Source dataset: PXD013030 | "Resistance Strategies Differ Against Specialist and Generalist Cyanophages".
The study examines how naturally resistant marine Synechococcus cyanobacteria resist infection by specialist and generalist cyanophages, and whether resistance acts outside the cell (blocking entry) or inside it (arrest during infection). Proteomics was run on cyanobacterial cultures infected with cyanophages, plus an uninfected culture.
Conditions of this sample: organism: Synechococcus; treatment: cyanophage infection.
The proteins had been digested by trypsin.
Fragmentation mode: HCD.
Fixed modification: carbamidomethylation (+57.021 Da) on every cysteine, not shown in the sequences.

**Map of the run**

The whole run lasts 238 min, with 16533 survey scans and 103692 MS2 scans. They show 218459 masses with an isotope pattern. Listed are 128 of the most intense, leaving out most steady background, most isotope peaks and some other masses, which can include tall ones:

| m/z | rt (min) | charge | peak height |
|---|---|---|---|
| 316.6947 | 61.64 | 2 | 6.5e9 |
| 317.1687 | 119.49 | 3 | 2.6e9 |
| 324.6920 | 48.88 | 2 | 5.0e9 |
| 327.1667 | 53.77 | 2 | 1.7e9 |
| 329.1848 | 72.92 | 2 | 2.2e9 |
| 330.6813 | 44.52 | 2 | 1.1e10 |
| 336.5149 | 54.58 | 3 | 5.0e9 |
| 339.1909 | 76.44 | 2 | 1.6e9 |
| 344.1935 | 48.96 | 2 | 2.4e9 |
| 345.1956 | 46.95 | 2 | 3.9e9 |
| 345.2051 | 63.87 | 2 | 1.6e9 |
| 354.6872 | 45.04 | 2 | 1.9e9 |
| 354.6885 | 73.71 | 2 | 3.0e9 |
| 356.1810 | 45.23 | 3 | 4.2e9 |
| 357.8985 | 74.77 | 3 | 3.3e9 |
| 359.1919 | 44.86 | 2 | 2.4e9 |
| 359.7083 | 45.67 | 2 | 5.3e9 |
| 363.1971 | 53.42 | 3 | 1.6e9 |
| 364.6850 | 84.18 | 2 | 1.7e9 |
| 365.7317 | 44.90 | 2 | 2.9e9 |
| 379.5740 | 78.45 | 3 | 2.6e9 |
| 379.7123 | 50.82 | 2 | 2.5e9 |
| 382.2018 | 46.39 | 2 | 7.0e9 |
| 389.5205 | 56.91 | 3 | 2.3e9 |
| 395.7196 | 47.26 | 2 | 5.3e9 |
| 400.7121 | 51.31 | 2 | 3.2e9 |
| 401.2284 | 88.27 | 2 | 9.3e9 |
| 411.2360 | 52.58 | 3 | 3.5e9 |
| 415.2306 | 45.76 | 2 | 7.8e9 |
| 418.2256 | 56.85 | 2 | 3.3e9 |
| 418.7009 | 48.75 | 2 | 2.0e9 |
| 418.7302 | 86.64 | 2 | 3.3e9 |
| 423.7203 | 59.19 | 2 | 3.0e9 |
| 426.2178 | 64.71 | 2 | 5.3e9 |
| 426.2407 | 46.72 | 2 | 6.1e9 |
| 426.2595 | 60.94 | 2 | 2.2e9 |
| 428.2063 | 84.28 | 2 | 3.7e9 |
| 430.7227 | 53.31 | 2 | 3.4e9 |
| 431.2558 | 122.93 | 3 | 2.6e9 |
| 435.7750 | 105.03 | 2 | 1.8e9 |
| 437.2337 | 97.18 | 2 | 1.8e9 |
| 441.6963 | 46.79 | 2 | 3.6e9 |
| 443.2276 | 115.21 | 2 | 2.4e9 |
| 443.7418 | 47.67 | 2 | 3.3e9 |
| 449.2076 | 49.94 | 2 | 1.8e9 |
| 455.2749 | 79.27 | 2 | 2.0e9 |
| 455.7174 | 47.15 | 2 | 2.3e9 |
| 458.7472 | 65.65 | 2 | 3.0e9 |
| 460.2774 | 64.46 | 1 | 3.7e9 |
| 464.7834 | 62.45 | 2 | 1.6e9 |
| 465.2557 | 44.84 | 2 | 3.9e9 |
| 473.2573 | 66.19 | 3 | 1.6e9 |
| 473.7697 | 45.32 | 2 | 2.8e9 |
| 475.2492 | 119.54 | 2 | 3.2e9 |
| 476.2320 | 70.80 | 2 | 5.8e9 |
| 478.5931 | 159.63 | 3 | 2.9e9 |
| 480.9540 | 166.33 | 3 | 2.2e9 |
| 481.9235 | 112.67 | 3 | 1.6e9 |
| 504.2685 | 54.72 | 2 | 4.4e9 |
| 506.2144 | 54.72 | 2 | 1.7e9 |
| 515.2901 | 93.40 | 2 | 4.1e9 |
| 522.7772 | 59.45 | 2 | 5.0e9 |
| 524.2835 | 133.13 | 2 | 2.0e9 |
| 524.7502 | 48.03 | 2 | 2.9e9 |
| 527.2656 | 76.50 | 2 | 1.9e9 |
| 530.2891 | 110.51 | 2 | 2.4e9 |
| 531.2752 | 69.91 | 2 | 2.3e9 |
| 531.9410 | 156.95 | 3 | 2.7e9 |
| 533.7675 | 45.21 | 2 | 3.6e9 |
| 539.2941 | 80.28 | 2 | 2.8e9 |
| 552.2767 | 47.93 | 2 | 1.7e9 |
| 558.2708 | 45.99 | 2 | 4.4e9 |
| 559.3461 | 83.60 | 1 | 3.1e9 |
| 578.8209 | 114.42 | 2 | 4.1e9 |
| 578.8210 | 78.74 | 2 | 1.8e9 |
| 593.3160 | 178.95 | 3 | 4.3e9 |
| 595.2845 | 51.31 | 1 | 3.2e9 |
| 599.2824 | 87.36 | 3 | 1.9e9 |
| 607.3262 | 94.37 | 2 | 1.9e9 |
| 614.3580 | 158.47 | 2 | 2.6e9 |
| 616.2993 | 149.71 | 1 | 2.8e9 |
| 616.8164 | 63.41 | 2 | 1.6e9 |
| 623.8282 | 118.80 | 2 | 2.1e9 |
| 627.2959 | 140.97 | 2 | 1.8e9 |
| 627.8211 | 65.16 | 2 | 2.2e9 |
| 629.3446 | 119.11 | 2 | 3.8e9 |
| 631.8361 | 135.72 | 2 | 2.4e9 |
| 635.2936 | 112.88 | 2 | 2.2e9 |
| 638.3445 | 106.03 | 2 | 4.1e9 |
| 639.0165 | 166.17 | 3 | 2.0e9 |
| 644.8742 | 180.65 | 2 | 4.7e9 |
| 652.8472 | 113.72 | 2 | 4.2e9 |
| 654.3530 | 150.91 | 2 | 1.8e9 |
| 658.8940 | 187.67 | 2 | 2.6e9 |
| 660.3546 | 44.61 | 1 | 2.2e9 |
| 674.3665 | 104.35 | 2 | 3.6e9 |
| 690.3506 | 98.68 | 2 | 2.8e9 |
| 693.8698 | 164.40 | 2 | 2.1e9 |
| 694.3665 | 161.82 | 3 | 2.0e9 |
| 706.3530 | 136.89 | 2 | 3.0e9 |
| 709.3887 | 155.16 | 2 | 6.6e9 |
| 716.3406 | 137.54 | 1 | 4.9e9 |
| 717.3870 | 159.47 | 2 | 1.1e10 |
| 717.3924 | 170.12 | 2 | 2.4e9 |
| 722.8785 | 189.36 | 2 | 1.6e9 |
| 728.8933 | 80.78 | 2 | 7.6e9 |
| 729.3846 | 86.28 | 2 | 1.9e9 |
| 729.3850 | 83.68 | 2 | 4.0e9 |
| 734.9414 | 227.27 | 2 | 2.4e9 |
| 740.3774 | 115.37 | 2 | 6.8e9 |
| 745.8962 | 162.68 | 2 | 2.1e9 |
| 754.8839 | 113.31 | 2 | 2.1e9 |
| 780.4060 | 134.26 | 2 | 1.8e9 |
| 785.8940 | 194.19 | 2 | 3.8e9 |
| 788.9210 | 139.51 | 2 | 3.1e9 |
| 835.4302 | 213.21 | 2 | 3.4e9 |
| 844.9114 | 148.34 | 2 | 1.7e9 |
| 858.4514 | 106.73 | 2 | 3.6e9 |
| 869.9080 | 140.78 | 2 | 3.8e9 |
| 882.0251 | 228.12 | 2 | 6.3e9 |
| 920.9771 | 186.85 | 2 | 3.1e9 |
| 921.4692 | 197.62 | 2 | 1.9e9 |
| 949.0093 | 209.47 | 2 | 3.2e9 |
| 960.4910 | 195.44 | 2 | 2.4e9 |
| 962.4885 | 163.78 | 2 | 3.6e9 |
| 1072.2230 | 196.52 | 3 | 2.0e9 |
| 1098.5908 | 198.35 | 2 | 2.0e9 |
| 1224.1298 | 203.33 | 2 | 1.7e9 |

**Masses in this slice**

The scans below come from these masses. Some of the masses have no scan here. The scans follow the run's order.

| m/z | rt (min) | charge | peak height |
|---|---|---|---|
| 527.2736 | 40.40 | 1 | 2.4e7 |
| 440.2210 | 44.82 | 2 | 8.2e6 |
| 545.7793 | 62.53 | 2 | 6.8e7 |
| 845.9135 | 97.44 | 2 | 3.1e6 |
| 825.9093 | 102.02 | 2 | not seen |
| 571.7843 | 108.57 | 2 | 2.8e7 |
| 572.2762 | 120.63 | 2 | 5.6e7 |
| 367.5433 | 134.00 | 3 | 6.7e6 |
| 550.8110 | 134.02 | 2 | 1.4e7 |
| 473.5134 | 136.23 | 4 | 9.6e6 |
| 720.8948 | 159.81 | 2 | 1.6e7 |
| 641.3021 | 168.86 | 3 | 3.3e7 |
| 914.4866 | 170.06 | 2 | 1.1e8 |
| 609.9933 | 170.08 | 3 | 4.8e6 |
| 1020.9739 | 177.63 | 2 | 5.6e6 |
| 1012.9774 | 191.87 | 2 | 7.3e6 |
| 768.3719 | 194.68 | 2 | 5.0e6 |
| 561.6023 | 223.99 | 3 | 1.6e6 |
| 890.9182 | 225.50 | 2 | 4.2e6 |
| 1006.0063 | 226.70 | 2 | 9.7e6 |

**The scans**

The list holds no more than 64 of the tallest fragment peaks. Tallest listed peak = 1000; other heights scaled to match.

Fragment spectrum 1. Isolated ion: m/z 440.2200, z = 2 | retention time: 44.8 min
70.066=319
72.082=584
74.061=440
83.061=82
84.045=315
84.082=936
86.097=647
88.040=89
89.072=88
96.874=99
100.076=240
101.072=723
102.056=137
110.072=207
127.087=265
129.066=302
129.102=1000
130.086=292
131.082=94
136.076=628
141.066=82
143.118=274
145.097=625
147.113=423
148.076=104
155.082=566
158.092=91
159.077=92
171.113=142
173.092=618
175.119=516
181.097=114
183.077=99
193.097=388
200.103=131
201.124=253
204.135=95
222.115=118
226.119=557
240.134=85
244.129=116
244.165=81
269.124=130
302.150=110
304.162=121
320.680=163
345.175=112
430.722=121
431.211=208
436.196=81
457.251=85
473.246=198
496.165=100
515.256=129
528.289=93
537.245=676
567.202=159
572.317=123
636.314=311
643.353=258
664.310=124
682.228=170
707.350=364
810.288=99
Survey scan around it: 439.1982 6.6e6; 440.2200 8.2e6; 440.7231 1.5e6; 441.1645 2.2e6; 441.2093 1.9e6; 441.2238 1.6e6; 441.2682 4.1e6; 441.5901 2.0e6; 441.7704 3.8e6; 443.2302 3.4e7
Best hit: ATAVTM(+15.99)NR - almost certain
What each peak is: [(537.25, "y4"), (145.10, "a2"), (173.09, "b2"), (72.08, "imm V"), (155.08, "b2-18"), (226.12, "b3-18"), (175.12, "y1"), (74.06, "imm T"), (707.35, "y6"), (636.31, "y5"), (643.35, "y6-64"), (431.21, "p-18(2+)"), (473.25, "y4-64"), (269.12, "y4(2+)"), (572.32, "y5-64"), (244.13, "b3"), (345.18, "y6-18(2+)"), (158.09, "y1-17"), (436.20, "y3")]

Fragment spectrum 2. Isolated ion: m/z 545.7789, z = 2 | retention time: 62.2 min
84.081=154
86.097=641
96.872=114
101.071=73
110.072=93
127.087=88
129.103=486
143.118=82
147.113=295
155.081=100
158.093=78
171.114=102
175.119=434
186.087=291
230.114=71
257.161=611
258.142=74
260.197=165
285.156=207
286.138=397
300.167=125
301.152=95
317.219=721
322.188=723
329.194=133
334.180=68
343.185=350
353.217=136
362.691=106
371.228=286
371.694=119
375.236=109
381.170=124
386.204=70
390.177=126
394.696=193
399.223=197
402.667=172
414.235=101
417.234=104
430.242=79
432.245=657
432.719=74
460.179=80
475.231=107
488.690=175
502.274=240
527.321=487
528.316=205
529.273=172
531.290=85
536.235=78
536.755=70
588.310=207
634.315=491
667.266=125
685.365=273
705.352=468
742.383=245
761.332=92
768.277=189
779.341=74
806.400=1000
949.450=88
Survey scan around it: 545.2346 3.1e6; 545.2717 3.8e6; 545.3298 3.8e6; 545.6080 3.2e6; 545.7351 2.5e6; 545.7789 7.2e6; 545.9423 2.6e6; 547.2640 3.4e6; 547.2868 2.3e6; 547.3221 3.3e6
Best hit: AGGVTASGDLSR - almost certain
What each peak is: [(806.40, "y8"), (86.10, "imm L/I"), (257.16, "a4"), (634.32, "y6"), (705.35, "y7"), (175.12, "y1"), (286.14, "int(GDL)"), (186.09, "b3"), (285.16, "b4"), (394.70, "y8-18(2+)"), (529.27, "y5-18"), (375.24, "y3"), (158.09, "a3"), (101.07, "a2"), (386.20, "b5")]

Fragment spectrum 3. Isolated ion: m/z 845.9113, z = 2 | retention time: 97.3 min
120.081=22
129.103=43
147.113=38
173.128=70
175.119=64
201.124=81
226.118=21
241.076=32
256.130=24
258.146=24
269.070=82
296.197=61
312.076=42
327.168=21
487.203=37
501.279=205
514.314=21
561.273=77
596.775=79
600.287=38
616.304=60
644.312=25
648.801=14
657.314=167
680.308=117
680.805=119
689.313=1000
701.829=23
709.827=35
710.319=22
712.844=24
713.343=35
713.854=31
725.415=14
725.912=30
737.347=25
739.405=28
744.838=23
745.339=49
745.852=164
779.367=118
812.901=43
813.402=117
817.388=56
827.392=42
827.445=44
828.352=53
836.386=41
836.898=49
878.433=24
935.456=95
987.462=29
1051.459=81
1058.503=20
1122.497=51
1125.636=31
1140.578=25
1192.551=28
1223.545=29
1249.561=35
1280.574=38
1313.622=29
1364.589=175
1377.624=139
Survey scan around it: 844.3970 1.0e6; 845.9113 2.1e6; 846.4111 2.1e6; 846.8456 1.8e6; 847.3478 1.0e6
Best hit: LSLPGTASM(+15.99)QQGSNQR - almost certain
What each peak is: [(689.31, "y13(2+)"), (657.31, "y13-64(2+)"), (745.85, "y14(2+)"), (1377.62, "y13"), (680.81, "y13-17(2+)"), (680.31, "y13-18(2+)"), (201.12, "b2"), (1051.46, "y9"), (561.27, "y5"), (173.13, "a2"), (175.12, "y1"), (296.20, "b3-18"), (817.39, "y7"), (1122.50, "y10"), (1280.57, "y12"), (713.85, "y14-64(2+)"), (1223.55, "y11"), (987.46, "y9-64"), (1313.62, "y13-64"), (737.35, "y14-17(2+)"), (256.13, "int(PGT)"), (327.17, "int(PGTA)"), (1058.50, "y10-64")]

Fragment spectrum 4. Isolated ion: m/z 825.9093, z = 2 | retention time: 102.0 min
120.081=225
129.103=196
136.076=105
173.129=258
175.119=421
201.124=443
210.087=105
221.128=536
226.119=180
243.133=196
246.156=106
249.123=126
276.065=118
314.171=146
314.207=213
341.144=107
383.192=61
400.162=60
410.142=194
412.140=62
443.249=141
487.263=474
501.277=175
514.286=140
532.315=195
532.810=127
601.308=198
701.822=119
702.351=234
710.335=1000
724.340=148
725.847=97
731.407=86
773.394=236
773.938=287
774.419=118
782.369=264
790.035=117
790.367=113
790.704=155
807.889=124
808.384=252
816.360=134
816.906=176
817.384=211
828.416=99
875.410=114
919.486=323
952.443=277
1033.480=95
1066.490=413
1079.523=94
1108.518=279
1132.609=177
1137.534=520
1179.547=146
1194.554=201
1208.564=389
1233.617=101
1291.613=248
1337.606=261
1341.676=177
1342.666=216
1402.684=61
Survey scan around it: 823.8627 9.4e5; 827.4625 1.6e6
Best hit: no peptide assigned

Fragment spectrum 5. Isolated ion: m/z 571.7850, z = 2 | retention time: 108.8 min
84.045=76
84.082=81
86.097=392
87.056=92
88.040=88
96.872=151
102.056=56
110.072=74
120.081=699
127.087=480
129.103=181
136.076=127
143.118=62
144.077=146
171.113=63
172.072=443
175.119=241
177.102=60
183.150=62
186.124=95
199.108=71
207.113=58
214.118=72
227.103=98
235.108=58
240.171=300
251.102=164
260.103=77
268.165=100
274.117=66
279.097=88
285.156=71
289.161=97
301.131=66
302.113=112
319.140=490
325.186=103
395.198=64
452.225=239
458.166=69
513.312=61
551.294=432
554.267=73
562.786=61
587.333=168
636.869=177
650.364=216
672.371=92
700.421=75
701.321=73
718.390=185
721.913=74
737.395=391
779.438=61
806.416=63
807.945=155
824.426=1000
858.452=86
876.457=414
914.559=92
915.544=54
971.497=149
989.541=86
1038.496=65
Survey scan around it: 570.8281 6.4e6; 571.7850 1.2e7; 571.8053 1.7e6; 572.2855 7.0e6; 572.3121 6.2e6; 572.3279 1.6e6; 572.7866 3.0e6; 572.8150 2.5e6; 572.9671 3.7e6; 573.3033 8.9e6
Best hit: NGFSSVVYNR - almost certain
What each peak is: [(824.43, "y7"), (120.08, "imm F"), (319.14, "b3"), (172.07, "b2"), (551.29, "y4"), (737.40, "y6"), (175.12, "y1"), (452.23, "y3"), (650.36, "y5"), (971.50, "y8"), (144.08, "a2"), (136.08, "imm Y"), (302.11, "b3-17"), (289.16, "y2"), (87.06, "a1"), (301.13, "b3-18"), (806.42, "y7-18"), (235.11, "int(FS)"), (207.11, "int(FS-28)")]

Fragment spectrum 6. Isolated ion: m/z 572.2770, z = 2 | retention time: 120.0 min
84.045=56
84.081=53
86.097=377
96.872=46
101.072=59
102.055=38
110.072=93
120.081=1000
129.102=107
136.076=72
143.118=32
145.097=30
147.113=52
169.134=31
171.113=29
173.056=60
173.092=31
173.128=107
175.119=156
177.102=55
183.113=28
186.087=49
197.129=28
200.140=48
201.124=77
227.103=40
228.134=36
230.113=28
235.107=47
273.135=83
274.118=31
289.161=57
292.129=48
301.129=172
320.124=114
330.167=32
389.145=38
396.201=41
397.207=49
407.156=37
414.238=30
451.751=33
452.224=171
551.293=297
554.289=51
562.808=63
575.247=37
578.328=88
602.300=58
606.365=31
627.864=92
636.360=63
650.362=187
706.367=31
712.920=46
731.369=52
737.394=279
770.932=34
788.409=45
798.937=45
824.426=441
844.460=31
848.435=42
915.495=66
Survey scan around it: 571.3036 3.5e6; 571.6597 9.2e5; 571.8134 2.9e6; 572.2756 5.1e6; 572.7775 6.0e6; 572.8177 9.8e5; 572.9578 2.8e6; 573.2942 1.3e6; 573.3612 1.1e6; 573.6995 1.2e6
Relative to scan 5, this peptide measures about 0.98 Da heavier. Shared peaks include scan 5's y1, y2, y3, y4, y5, y6 and y7. Shifted by that mass: scan 5's b2 to 173.06, b3 to 320.12.
Best hit: N(+0.98)GFSSVVYNR - almost certain
What each peak is: [(120.08, "imm F"), (824.43, "y7"), (551.29, "y4"), (737.39, "y6"), (650.36, "y5"), (452.22, "y3"), (175.12, "y1"), (320.12, "b3"), (136.08, "imm Y"), (173.06, "b2"), (289.16, "y2"), (292.13, "a3"), (235.11, "int(FS)"), (389.15, "b4-18"), (407.16, "b4"), (575.25, "b6-18")]

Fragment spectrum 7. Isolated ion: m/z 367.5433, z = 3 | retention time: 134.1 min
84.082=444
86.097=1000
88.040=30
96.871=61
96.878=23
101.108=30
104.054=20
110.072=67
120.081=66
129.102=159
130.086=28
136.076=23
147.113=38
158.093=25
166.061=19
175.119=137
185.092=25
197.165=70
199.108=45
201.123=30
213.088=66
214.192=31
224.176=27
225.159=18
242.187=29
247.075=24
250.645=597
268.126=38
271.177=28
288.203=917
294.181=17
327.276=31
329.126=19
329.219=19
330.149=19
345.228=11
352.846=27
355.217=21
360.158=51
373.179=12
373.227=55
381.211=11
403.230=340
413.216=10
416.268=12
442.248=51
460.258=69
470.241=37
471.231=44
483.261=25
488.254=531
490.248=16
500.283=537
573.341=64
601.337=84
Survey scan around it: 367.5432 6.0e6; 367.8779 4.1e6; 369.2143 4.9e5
Best hit: KIMDLPDLR - almost certain
What each peak is: [(86.10, "imm L/I"), (288.20, "y2"), (250.65, "y4(2+)"), (500.28, "y4"), (488.25, "b4"), (84.08, "imm K-17"), (403.23, "y3"), (175.12, "y1"), (601.34, "b5"), (460.26, "a4"), (213.09, "int(PD)"), (573.34, "a5"), (373.23, "b3"), (360.16, "int(IMD)"), (471.23, "b4-17"), (470.24, "b4-18"), (214.19, "a2"), (101.11, "a1"), (88.04, "imm D"), (242.19, "b2"), (271.18, "y2-17"), (224.18, "b2-18"), (483.26, "y4-17"), (185.09, "int(PD-28)"), (158.09, "y1-17"), (247.08, "int(MD)"), (355.22, "b3-18"), (104.05, "imm M"), (225.16, "b2-17")]

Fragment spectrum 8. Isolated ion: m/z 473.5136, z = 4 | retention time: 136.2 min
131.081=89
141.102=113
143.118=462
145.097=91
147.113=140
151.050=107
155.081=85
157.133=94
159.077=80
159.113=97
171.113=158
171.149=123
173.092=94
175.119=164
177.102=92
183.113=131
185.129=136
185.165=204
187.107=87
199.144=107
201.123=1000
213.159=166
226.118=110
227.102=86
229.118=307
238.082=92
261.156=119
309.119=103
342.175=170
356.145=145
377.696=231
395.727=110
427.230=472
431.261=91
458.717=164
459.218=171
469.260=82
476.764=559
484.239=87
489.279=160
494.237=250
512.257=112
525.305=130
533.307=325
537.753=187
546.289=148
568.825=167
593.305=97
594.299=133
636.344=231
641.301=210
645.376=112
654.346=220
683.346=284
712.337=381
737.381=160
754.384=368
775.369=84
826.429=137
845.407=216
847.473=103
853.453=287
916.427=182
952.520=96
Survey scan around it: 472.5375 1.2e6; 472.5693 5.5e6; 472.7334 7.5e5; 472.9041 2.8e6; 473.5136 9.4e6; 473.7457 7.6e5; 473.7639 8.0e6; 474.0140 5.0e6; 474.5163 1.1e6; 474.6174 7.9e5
Best hit: GLKPEETALVVAHDAVNK - almost certain
What each peak is: [(476.76, "y9(2+)"), (427.23, "y8(2+)"), (143.12, "a2"), (754.38, "y7"), (533.31, "y10(2+)"), (853.45, "y8"), (683.35, "y6"), (377.70, "y7(2+)"), (654.35, "b6"), (185.17, "int(LV-28)"), (342.18, "y6(2+)"), (568.83, "y11(2+)"), (213.16, "int(LV)"), (737.38, "b7-18"), (171.11, "b2"), (546.29, "y5"), (356.15, "int(PEE)"), (147.11, "y1"), (826.43, "b8"), (185.13, "int(AL)"), (525.31, "b5"), (171.15, "int(VV-28)"), (261.16, "y2"), (141.10, "b3-18(2+)"), (199.14, "int(VV)"), (952.52, "y9"), (157.13, "int(AL-28)"), (173.09, "int(TA)"), (145.10, "int(TA-28)"), (431.26, "y4"), (131.08, "y2(2+)"), (484.24, "int(KPEE)"), (227.10, "int(PE)"), (155.08, "int(TA-18)"), (469.26, "p-17(4+)")]
Further peaks fit a co-eluting peptide: DLLSAGFAEEHAR, 3+, precursor 472.57. Ions: y1 175.12, b2 229.12, y4 512.26, y5 641.30, y6 712.34, y8 916.43

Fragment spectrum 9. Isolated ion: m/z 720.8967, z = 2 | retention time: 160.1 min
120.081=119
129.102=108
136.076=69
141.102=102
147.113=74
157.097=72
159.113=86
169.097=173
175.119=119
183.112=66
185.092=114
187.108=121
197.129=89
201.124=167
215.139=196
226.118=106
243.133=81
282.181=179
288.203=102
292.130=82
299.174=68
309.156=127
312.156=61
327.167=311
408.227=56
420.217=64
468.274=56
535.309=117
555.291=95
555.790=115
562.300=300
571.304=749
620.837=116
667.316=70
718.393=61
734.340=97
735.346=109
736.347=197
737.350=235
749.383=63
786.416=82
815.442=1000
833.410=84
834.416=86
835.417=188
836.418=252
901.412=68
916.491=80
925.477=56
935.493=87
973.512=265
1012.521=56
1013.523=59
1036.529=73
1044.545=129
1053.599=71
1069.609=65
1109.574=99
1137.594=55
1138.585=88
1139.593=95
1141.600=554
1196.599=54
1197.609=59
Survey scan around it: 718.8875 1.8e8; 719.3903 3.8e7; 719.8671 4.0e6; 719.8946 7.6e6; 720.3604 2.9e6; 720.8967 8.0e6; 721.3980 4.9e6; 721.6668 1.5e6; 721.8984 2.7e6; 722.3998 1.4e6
Best hit: LSVPAGTPGPFEIR - almost certain
What each peak is: [(815.44, "y7"), (571.30, "y11(2+)"), (1141.60, "y11"), (327.17, "int(PAGT)"), (562.30, "y11-18(2+)"), (973.51, "y9"), (215.14, "int(EI-28)"), (282.18, "b3-18"), (169.10, "int(PA)"), (201.12, "b2"), (1044.55, "y10"), (187.11, "int(SV)"), (175.12, "y1"), (120.08, "imm F"), (620.84, "y12(2+)"), (226.12, "int(PAG)"), (141.10, "int(PA-28)"), (288.20, "y2"), (197.13, "int(VP)"), (159.11, "int(SV-28)"), (243.13, "int(EI)"), (916.49, "y8"), (183.11, "b2-18"), (718.39, "y6"), (408.23, "y7(2+)")]

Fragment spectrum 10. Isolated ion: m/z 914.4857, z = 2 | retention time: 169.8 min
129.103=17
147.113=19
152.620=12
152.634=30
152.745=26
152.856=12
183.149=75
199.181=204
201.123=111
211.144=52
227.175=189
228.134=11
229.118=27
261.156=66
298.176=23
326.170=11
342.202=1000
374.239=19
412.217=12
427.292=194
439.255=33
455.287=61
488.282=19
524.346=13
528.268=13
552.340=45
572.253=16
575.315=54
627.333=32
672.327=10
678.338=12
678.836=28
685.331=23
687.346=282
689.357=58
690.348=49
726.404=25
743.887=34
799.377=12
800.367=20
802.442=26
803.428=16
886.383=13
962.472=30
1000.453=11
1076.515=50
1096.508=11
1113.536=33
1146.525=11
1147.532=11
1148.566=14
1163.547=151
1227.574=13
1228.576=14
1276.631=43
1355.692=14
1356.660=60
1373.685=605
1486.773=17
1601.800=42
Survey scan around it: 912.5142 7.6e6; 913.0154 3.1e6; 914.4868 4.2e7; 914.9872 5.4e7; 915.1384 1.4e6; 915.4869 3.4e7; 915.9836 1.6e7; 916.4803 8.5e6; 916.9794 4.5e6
Best hit: LIDIPISNCINSNINK - almost certain
What each peak is: [(342.20, "b3"), (1373.69, "y12"), (687.35, "y12(2+)"), (199.18, "a2"), (427.29, "a4"), (227.18, "b2"), (1163.55, "y10"), (201.12, "int(IS)"), (183.15, "int(IP-28)"), (261.16, "y2"), (455.29, "b4"), (1356.66, "y12-17"), (689.36, "y6"), (575.32, "y5"), (211.14, "int(IP)"), (1076.52, "y9"), (552.34, "b5"), (1276.63, "y11"), (1601.80, "y14"), (743.89, "y13(2+)"), (439.26, "int(IDIP)"), (962.47, "y8"), (678.84, "y12-17(2+)"), (229.12, "int(ID)"), (802.44, "y7"), (298.18, "int(PIS)"), (685.33, "int(PISNCI)"), (488.28, "y4"), (374.24, "y3"), (147.11, "y1"), (129.10, "y1-18"), (1486.77, "y13"), (572.25, "int(PISNC)"), (524.35, "a5"), (412.22, "int(PISN)"), (678.34, "y12-18(2+)"), (1147.53, "y10-17 M+1"), (228.13, "int(IN)"), (1146.53, "y10-17"), (326.17, "int(DIP)"), (672.33, "y6-17")]

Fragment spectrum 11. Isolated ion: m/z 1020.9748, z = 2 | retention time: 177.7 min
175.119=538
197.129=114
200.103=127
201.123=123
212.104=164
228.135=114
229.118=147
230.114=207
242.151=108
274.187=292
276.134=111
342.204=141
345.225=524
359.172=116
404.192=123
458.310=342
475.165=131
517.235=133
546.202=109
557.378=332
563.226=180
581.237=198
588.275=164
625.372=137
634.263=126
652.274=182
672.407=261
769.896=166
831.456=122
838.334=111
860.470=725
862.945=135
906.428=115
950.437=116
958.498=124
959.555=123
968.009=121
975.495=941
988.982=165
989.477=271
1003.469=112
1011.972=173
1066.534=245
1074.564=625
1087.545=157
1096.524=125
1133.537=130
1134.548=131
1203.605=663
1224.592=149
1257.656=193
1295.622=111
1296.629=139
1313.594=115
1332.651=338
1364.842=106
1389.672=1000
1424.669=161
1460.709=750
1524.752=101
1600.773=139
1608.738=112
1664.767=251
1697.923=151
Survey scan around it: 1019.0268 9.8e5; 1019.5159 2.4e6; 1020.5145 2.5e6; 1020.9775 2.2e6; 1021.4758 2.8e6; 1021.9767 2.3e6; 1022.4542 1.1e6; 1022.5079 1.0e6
Best hit: AASFGM(+15.99)AGEEVDGMDVLAVR - almost certain
What each peak is: [(1389.67, "y13"), (975.50, "y9"), (1460.71, "y14"), (860.47, "y8"), (1203.61, "y11"), (1074.56, "y10"), (175.12, "y1"), (345.23, "y3"), (458.31, "y4"), (1332.65, "y12"), (557.38, "y5"), (274.19, "y2"), (989.48, "p-64(2+) M+1"), (672.41, "y6"), (1664.77, "y16"), (230.11, "b3"), (581.24, "b6"), (652.27, "b7"), (563.23, "b6-18"), (1011.97, "p-18(2+)"), (988.98, "p-64(2+)"), (212.10, "b3-18"), (588.28, "b7-64"), (229.12, "int(EV)"), (1600.77, "y16-64"), (634.26, "b7-18"), (201.12, "int(EV-28)"), (359.17, "b4-18"), (906.43, "y17(2+)")]

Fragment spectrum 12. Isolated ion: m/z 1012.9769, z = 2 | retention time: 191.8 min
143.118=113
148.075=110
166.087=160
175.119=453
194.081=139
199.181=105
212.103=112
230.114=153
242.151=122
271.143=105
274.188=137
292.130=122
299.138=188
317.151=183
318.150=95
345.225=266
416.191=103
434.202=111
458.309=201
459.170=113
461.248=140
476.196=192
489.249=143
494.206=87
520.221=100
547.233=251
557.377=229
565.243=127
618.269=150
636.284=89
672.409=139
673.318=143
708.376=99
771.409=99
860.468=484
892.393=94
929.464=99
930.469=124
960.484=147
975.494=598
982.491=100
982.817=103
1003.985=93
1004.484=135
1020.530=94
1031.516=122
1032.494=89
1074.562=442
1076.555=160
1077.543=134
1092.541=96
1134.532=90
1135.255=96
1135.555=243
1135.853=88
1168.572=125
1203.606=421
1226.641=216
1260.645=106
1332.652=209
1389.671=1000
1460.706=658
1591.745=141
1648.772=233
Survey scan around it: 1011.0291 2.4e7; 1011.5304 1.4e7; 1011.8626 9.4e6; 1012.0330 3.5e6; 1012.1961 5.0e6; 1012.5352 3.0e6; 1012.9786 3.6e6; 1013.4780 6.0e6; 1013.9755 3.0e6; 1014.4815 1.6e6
Relative to scan 11, this peptide measures about 16.00 Da lighter. The peaks in common include scan 11's y6, y8, y9, y10, y11, y12, y13 and y14. Moved by the same mass: scan 11's b6 to 565.24, b7 to 636.28, y16 to 1648.77.
Best hit: AASFGMAGEEVDGMDVLAVR - almost certain
What each peak is: [(1389.67, "y13"), (1460.71, "y14"), (975.49, "y9"), (860.47, "y8"), (175.12, "y1"), (1074.56, "y10"), (1203.61, "y11"), (345.23, "y3"), (547.23, "b6-18"), (1648.77, "y16"), (557.38, "y5"), (1332.65, "y12"), (458.31, "y4"), (230.11, "b3"), (618.27, "b7-18"), (1591.75, "y15"), (672.41, "y6"), (274.19, "y2"), (565.24, "b6"), (292.13, "int(SFG)"), (212.10, "b3-18"), (434.20, "b5"), (416.19, "b5-18"), (636.28, "b7")]

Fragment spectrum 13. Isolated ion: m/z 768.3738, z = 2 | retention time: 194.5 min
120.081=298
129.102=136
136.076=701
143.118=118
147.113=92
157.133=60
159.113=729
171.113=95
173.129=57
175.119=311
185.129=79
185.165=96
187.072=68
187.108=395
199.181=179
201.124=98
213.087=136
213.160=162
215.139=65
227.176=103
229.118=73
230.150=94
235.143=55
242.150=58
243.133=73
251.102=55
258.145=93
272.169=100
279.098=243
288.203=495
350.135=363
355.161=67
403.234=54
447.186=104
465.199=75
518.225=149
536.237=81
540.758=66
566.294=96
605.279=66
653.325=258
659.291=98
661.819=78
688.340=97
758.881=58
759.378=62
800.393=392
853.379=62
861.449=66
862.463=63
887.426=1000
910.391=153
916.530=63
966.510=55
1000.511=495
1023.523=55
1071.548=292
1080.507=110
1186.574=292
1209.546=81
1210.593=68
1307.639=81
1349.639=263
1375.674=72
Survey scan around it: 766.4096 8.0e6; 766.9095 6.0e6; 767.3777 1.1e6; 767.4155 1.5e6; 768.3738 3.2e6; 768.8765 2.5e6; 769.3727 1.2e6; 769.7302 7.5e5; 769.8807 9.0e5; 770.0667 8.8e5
Best hit: SVYDALSFSYDLR - almost certain
What each peak is: [(887.43, "y7"), (159.11, "a2"), (136.08, "imm Y"), (1000.51, "y8"), (288.20, "y2"), (187.11, "b2"), (800.39, "y6"), (350.14, "int(YDA)"), (175.12, "y1"), (120.08, "imm F"), (1071.55, "y9"), (1186.57, "y10"), (1349.64, "y11"), (653.33, "y5"), (279.10, "int(YD)"), (518.23, "b5-18"), (447.19, "b4-18"), (201.12, "int(LS)"), (566.29, "y4"), (536.24, "b5"), (185.13, "int(AL)"), (465.20, "b4"), (229.12, "int(DL)"), (187.07, "int(DA)"), (157.13, "int(AL-28)"), (173.13, "int(LS-28)"), (251.10, "int(SY)"), (403.23, "y3")]

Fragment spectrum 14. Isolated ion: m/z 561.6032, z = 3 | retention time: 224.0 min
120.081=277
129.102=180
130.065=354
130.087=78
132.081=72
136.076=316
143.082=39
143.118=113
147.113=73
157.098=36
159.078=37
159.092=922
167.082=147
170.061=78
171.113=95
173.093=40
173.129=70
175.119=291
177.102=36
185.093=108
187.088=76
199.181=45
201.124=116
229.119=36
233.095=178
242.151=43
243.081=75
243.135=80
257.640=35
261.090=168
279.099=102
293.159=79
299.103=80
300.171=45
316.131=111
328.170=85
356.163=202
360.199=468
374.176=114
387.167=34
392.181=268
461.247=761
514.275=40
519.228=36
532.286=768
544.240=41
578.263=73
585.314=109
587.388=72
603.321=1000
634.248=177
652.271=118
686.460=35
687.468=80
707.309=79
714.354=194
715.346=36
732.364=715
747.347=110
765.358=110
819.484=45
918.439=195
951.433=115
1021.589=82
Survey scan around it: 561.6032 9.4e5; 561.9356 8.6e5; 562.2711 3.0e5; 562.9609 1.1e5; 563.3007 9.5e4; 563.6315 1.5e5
Best hit: EMIYDLWEAATGQR - almost certain
What each peak is: [(603.32, "y6"), (159.09, "imm W"), (532.29, "y5"), (461.25, "y4"), (732.36, "y7"), (360.20, "y3"), (136.08, "imm Y"), (175.12, "y1"), (392.18, "int(IYD)"), (356.16, "b3-18"), (918.44, "y8"), (714.35, "y7-18"), (233.10, "a2"), (634.25, "b5-18"), (261.09, "b2"), (652.27, "b5"), (201.12, "int(DL-28)"), (951.43, "b7"), (374.18, "b3"), (316.13, "int(WE)"), (765.36, "b6"), (747.35, "b6-18"), (585.31, "y6-18"), (279.10, "int(YD)"), (293.16, "y6-18(2+)"), (243.08, "b2-18"), (578.26, "int(YDLW)"), (300.17, "int(LW)"), (544.24, "int(DLWE)"), (514.28, "y5-18"), (173.09, "int(AT)"), (143.08, "int(AA)"), (159.08, "int(TG)"), (519.23, "b4-18"), (715.35, "y7-17"), (229.12, "int(DL)"), (257.64, "y5-18(2+)"), (387.17, "int(WEA)")]

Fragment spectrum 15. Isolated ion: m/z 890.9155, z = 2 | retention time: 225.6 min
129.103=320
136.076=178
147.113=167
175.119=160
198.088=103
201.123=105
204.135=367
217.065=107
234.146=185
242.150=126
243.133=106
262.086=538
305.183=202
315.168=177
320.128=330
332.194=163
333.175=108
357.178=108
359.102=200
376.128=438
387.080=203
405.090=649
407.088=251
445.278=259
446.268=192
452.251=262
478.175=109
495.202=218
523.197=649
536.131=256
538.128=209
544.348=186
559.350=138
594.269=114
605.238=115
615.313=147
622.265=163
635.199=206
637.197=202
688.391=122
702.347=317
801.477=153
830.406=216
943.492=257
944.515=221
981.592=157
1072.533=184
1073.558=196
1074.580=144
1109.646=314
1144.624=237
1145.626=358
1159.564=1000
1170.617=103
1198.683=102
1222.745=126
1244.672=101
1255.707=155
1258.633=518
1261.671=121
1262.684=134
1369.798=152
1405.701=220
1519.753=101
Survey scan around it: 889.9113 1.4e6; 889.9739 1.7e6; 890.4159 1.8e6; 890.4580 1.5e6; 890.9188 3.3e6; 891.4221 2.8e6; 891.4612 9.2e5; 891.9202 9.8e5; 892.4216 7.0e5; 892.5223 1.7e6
Best hit: M(+15.99)NNFVSELQSYFASK - almost certain
What each peak is: [(1159.56, "y10"), (523.20, "b4"), (262.09, "b2"), (1258.63, "y11"), (376.13, "b3"), (129.10, "y1-18"), (702.35, "y6"), (452.25, "y4"), (943.49, "y8"), (1405.70, "y12"), (495.20, "a4"), (830.41, "y7"), (305.18, "y3"), (359.10, "b3-17"), (234.15, "y2"), (1072.53, "y9"), (136.08, "imm Y"), (147.11, "y1"), (622.27, "b5"), (615.31, "y5"), (242.15, "int(LQ)"), (605.24, "b5-17"), (594.27, "a5"), (243.13, "int(EL)"), (198.09, "b2-64"), (1519.75, "y13")]

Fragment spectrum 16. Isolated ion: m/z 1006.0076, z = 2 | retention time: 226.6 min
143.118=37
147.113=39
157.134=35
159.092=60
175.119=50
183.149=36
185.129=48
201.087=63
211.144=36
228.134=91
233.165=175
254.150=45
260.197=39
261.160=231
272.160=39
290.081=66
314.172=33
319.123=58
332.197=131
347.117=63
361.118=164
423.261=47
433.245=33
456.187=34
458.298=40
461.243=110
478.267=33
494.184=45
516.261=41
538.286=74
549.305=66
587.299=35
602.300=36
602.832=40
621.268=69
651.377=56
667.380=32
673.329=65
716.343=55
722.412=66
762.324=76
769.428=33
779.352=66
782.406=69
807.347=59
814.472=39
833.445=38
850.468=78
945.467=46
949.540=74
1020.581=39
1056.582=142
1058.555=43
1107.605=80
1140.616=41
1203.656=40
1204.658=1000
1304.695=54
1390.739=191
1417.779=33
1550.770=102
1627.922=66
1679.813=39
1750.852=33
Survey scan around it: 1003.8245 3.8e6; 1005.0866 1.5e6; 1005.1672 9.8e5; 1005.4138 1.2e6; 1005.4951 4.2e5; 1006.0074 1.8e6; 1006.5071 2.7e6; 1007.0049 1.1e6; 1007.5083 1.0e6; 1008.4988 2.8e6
Best hit: FLAECWPSAVQALDYLK - almost certain
What each peak is: [(1204.66, "y11"), (261.16, "b2"), (1390.74, "y12"), (233.17, "a2"), (361.12, "int(AEC)"), (332.20, "b3"), (461.24, "b4"), (1550.77, "y13"), (228.13, "int(VQ)"), (1107.61, "y10"), (850.47, "y7"), (538.29, "y4"), (949.54, "y8"), (621.27, "b5"), (779.35, "a6"), (722.41, "y6"), (290.08, "int(EC)"), (347.12, "int(CW)"), (201.09, "int(AE)"), (159.09, "imm W"), (807.35, "b6"), (319.12, "int(CW-28)"), (651.38, "y5"), (185.13, "int(LA)"), (423.26, "y3"), (602.83, "y11(2+)"), (1679.81, "y14"), (260.20, "y2"), (147.11, "y1"), (1020.58, "y9"), (833.45, "y7-17"), (157.13, "int(LA-28)"), (1750.85, "y15"), (433.25, "a4"), (314.17, "int(LAE)")]
Further peaks fit a co-eluting peptide: LTGLPILTFPGNLGSAATLR, 2+, precursor 1006.58. Ions: y1 175.12, b3 272.16, y11 1056.58, y12 1203.66, y13 1304.70, y14 1417.78, y16 1627.92

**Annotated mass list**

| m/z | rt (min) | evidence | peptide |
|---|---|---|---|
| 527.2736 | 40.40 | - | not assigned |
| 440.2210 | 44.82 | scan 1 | ATAVTM(+15.99)NR |
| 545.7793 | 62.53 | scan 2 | AGGVTASGDLSR |
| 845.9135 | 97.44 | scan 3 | LSLPGTASM(+15.99)QQGSNQR |
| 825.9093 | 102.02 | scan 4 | not assigned |
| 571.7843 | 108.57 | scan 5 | NGFSSVVYNR |
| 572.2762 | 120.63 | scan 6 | N(+0.98)GFSSVVYNR |
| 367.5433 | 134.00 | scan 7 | KIMDLPDLR |
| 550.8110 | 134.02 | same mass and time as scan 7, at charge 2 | KIMDLPDLR |
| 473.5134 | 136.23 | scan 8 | GLKPEETALVVAHDAVNK |
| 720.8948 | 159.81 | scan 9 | LSVPAGTPGPFEIR |
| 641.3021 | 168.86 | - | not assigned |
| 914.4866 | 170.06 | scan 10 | LIDIPISNCINSNINK |
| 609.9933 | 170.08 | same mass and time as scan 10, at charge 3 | LIDIPISNCINSNINK |
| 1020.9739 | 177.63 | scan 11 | AASFGM(+15.99)AGEEVDGMDVLAVR |
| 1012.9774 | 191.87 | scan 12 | AASFGMAGEEVDGMDVLAVR |
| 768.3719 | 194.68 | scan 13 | SVYDALSFSYDLR |
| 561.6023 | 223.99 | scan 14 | EMIYDLWEAATGQR |
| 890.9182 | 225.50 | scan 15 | M(+15.99)NNFVSELQSYFASK |
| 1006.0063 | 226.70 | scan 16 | FLAECWPSAVQALDYLK |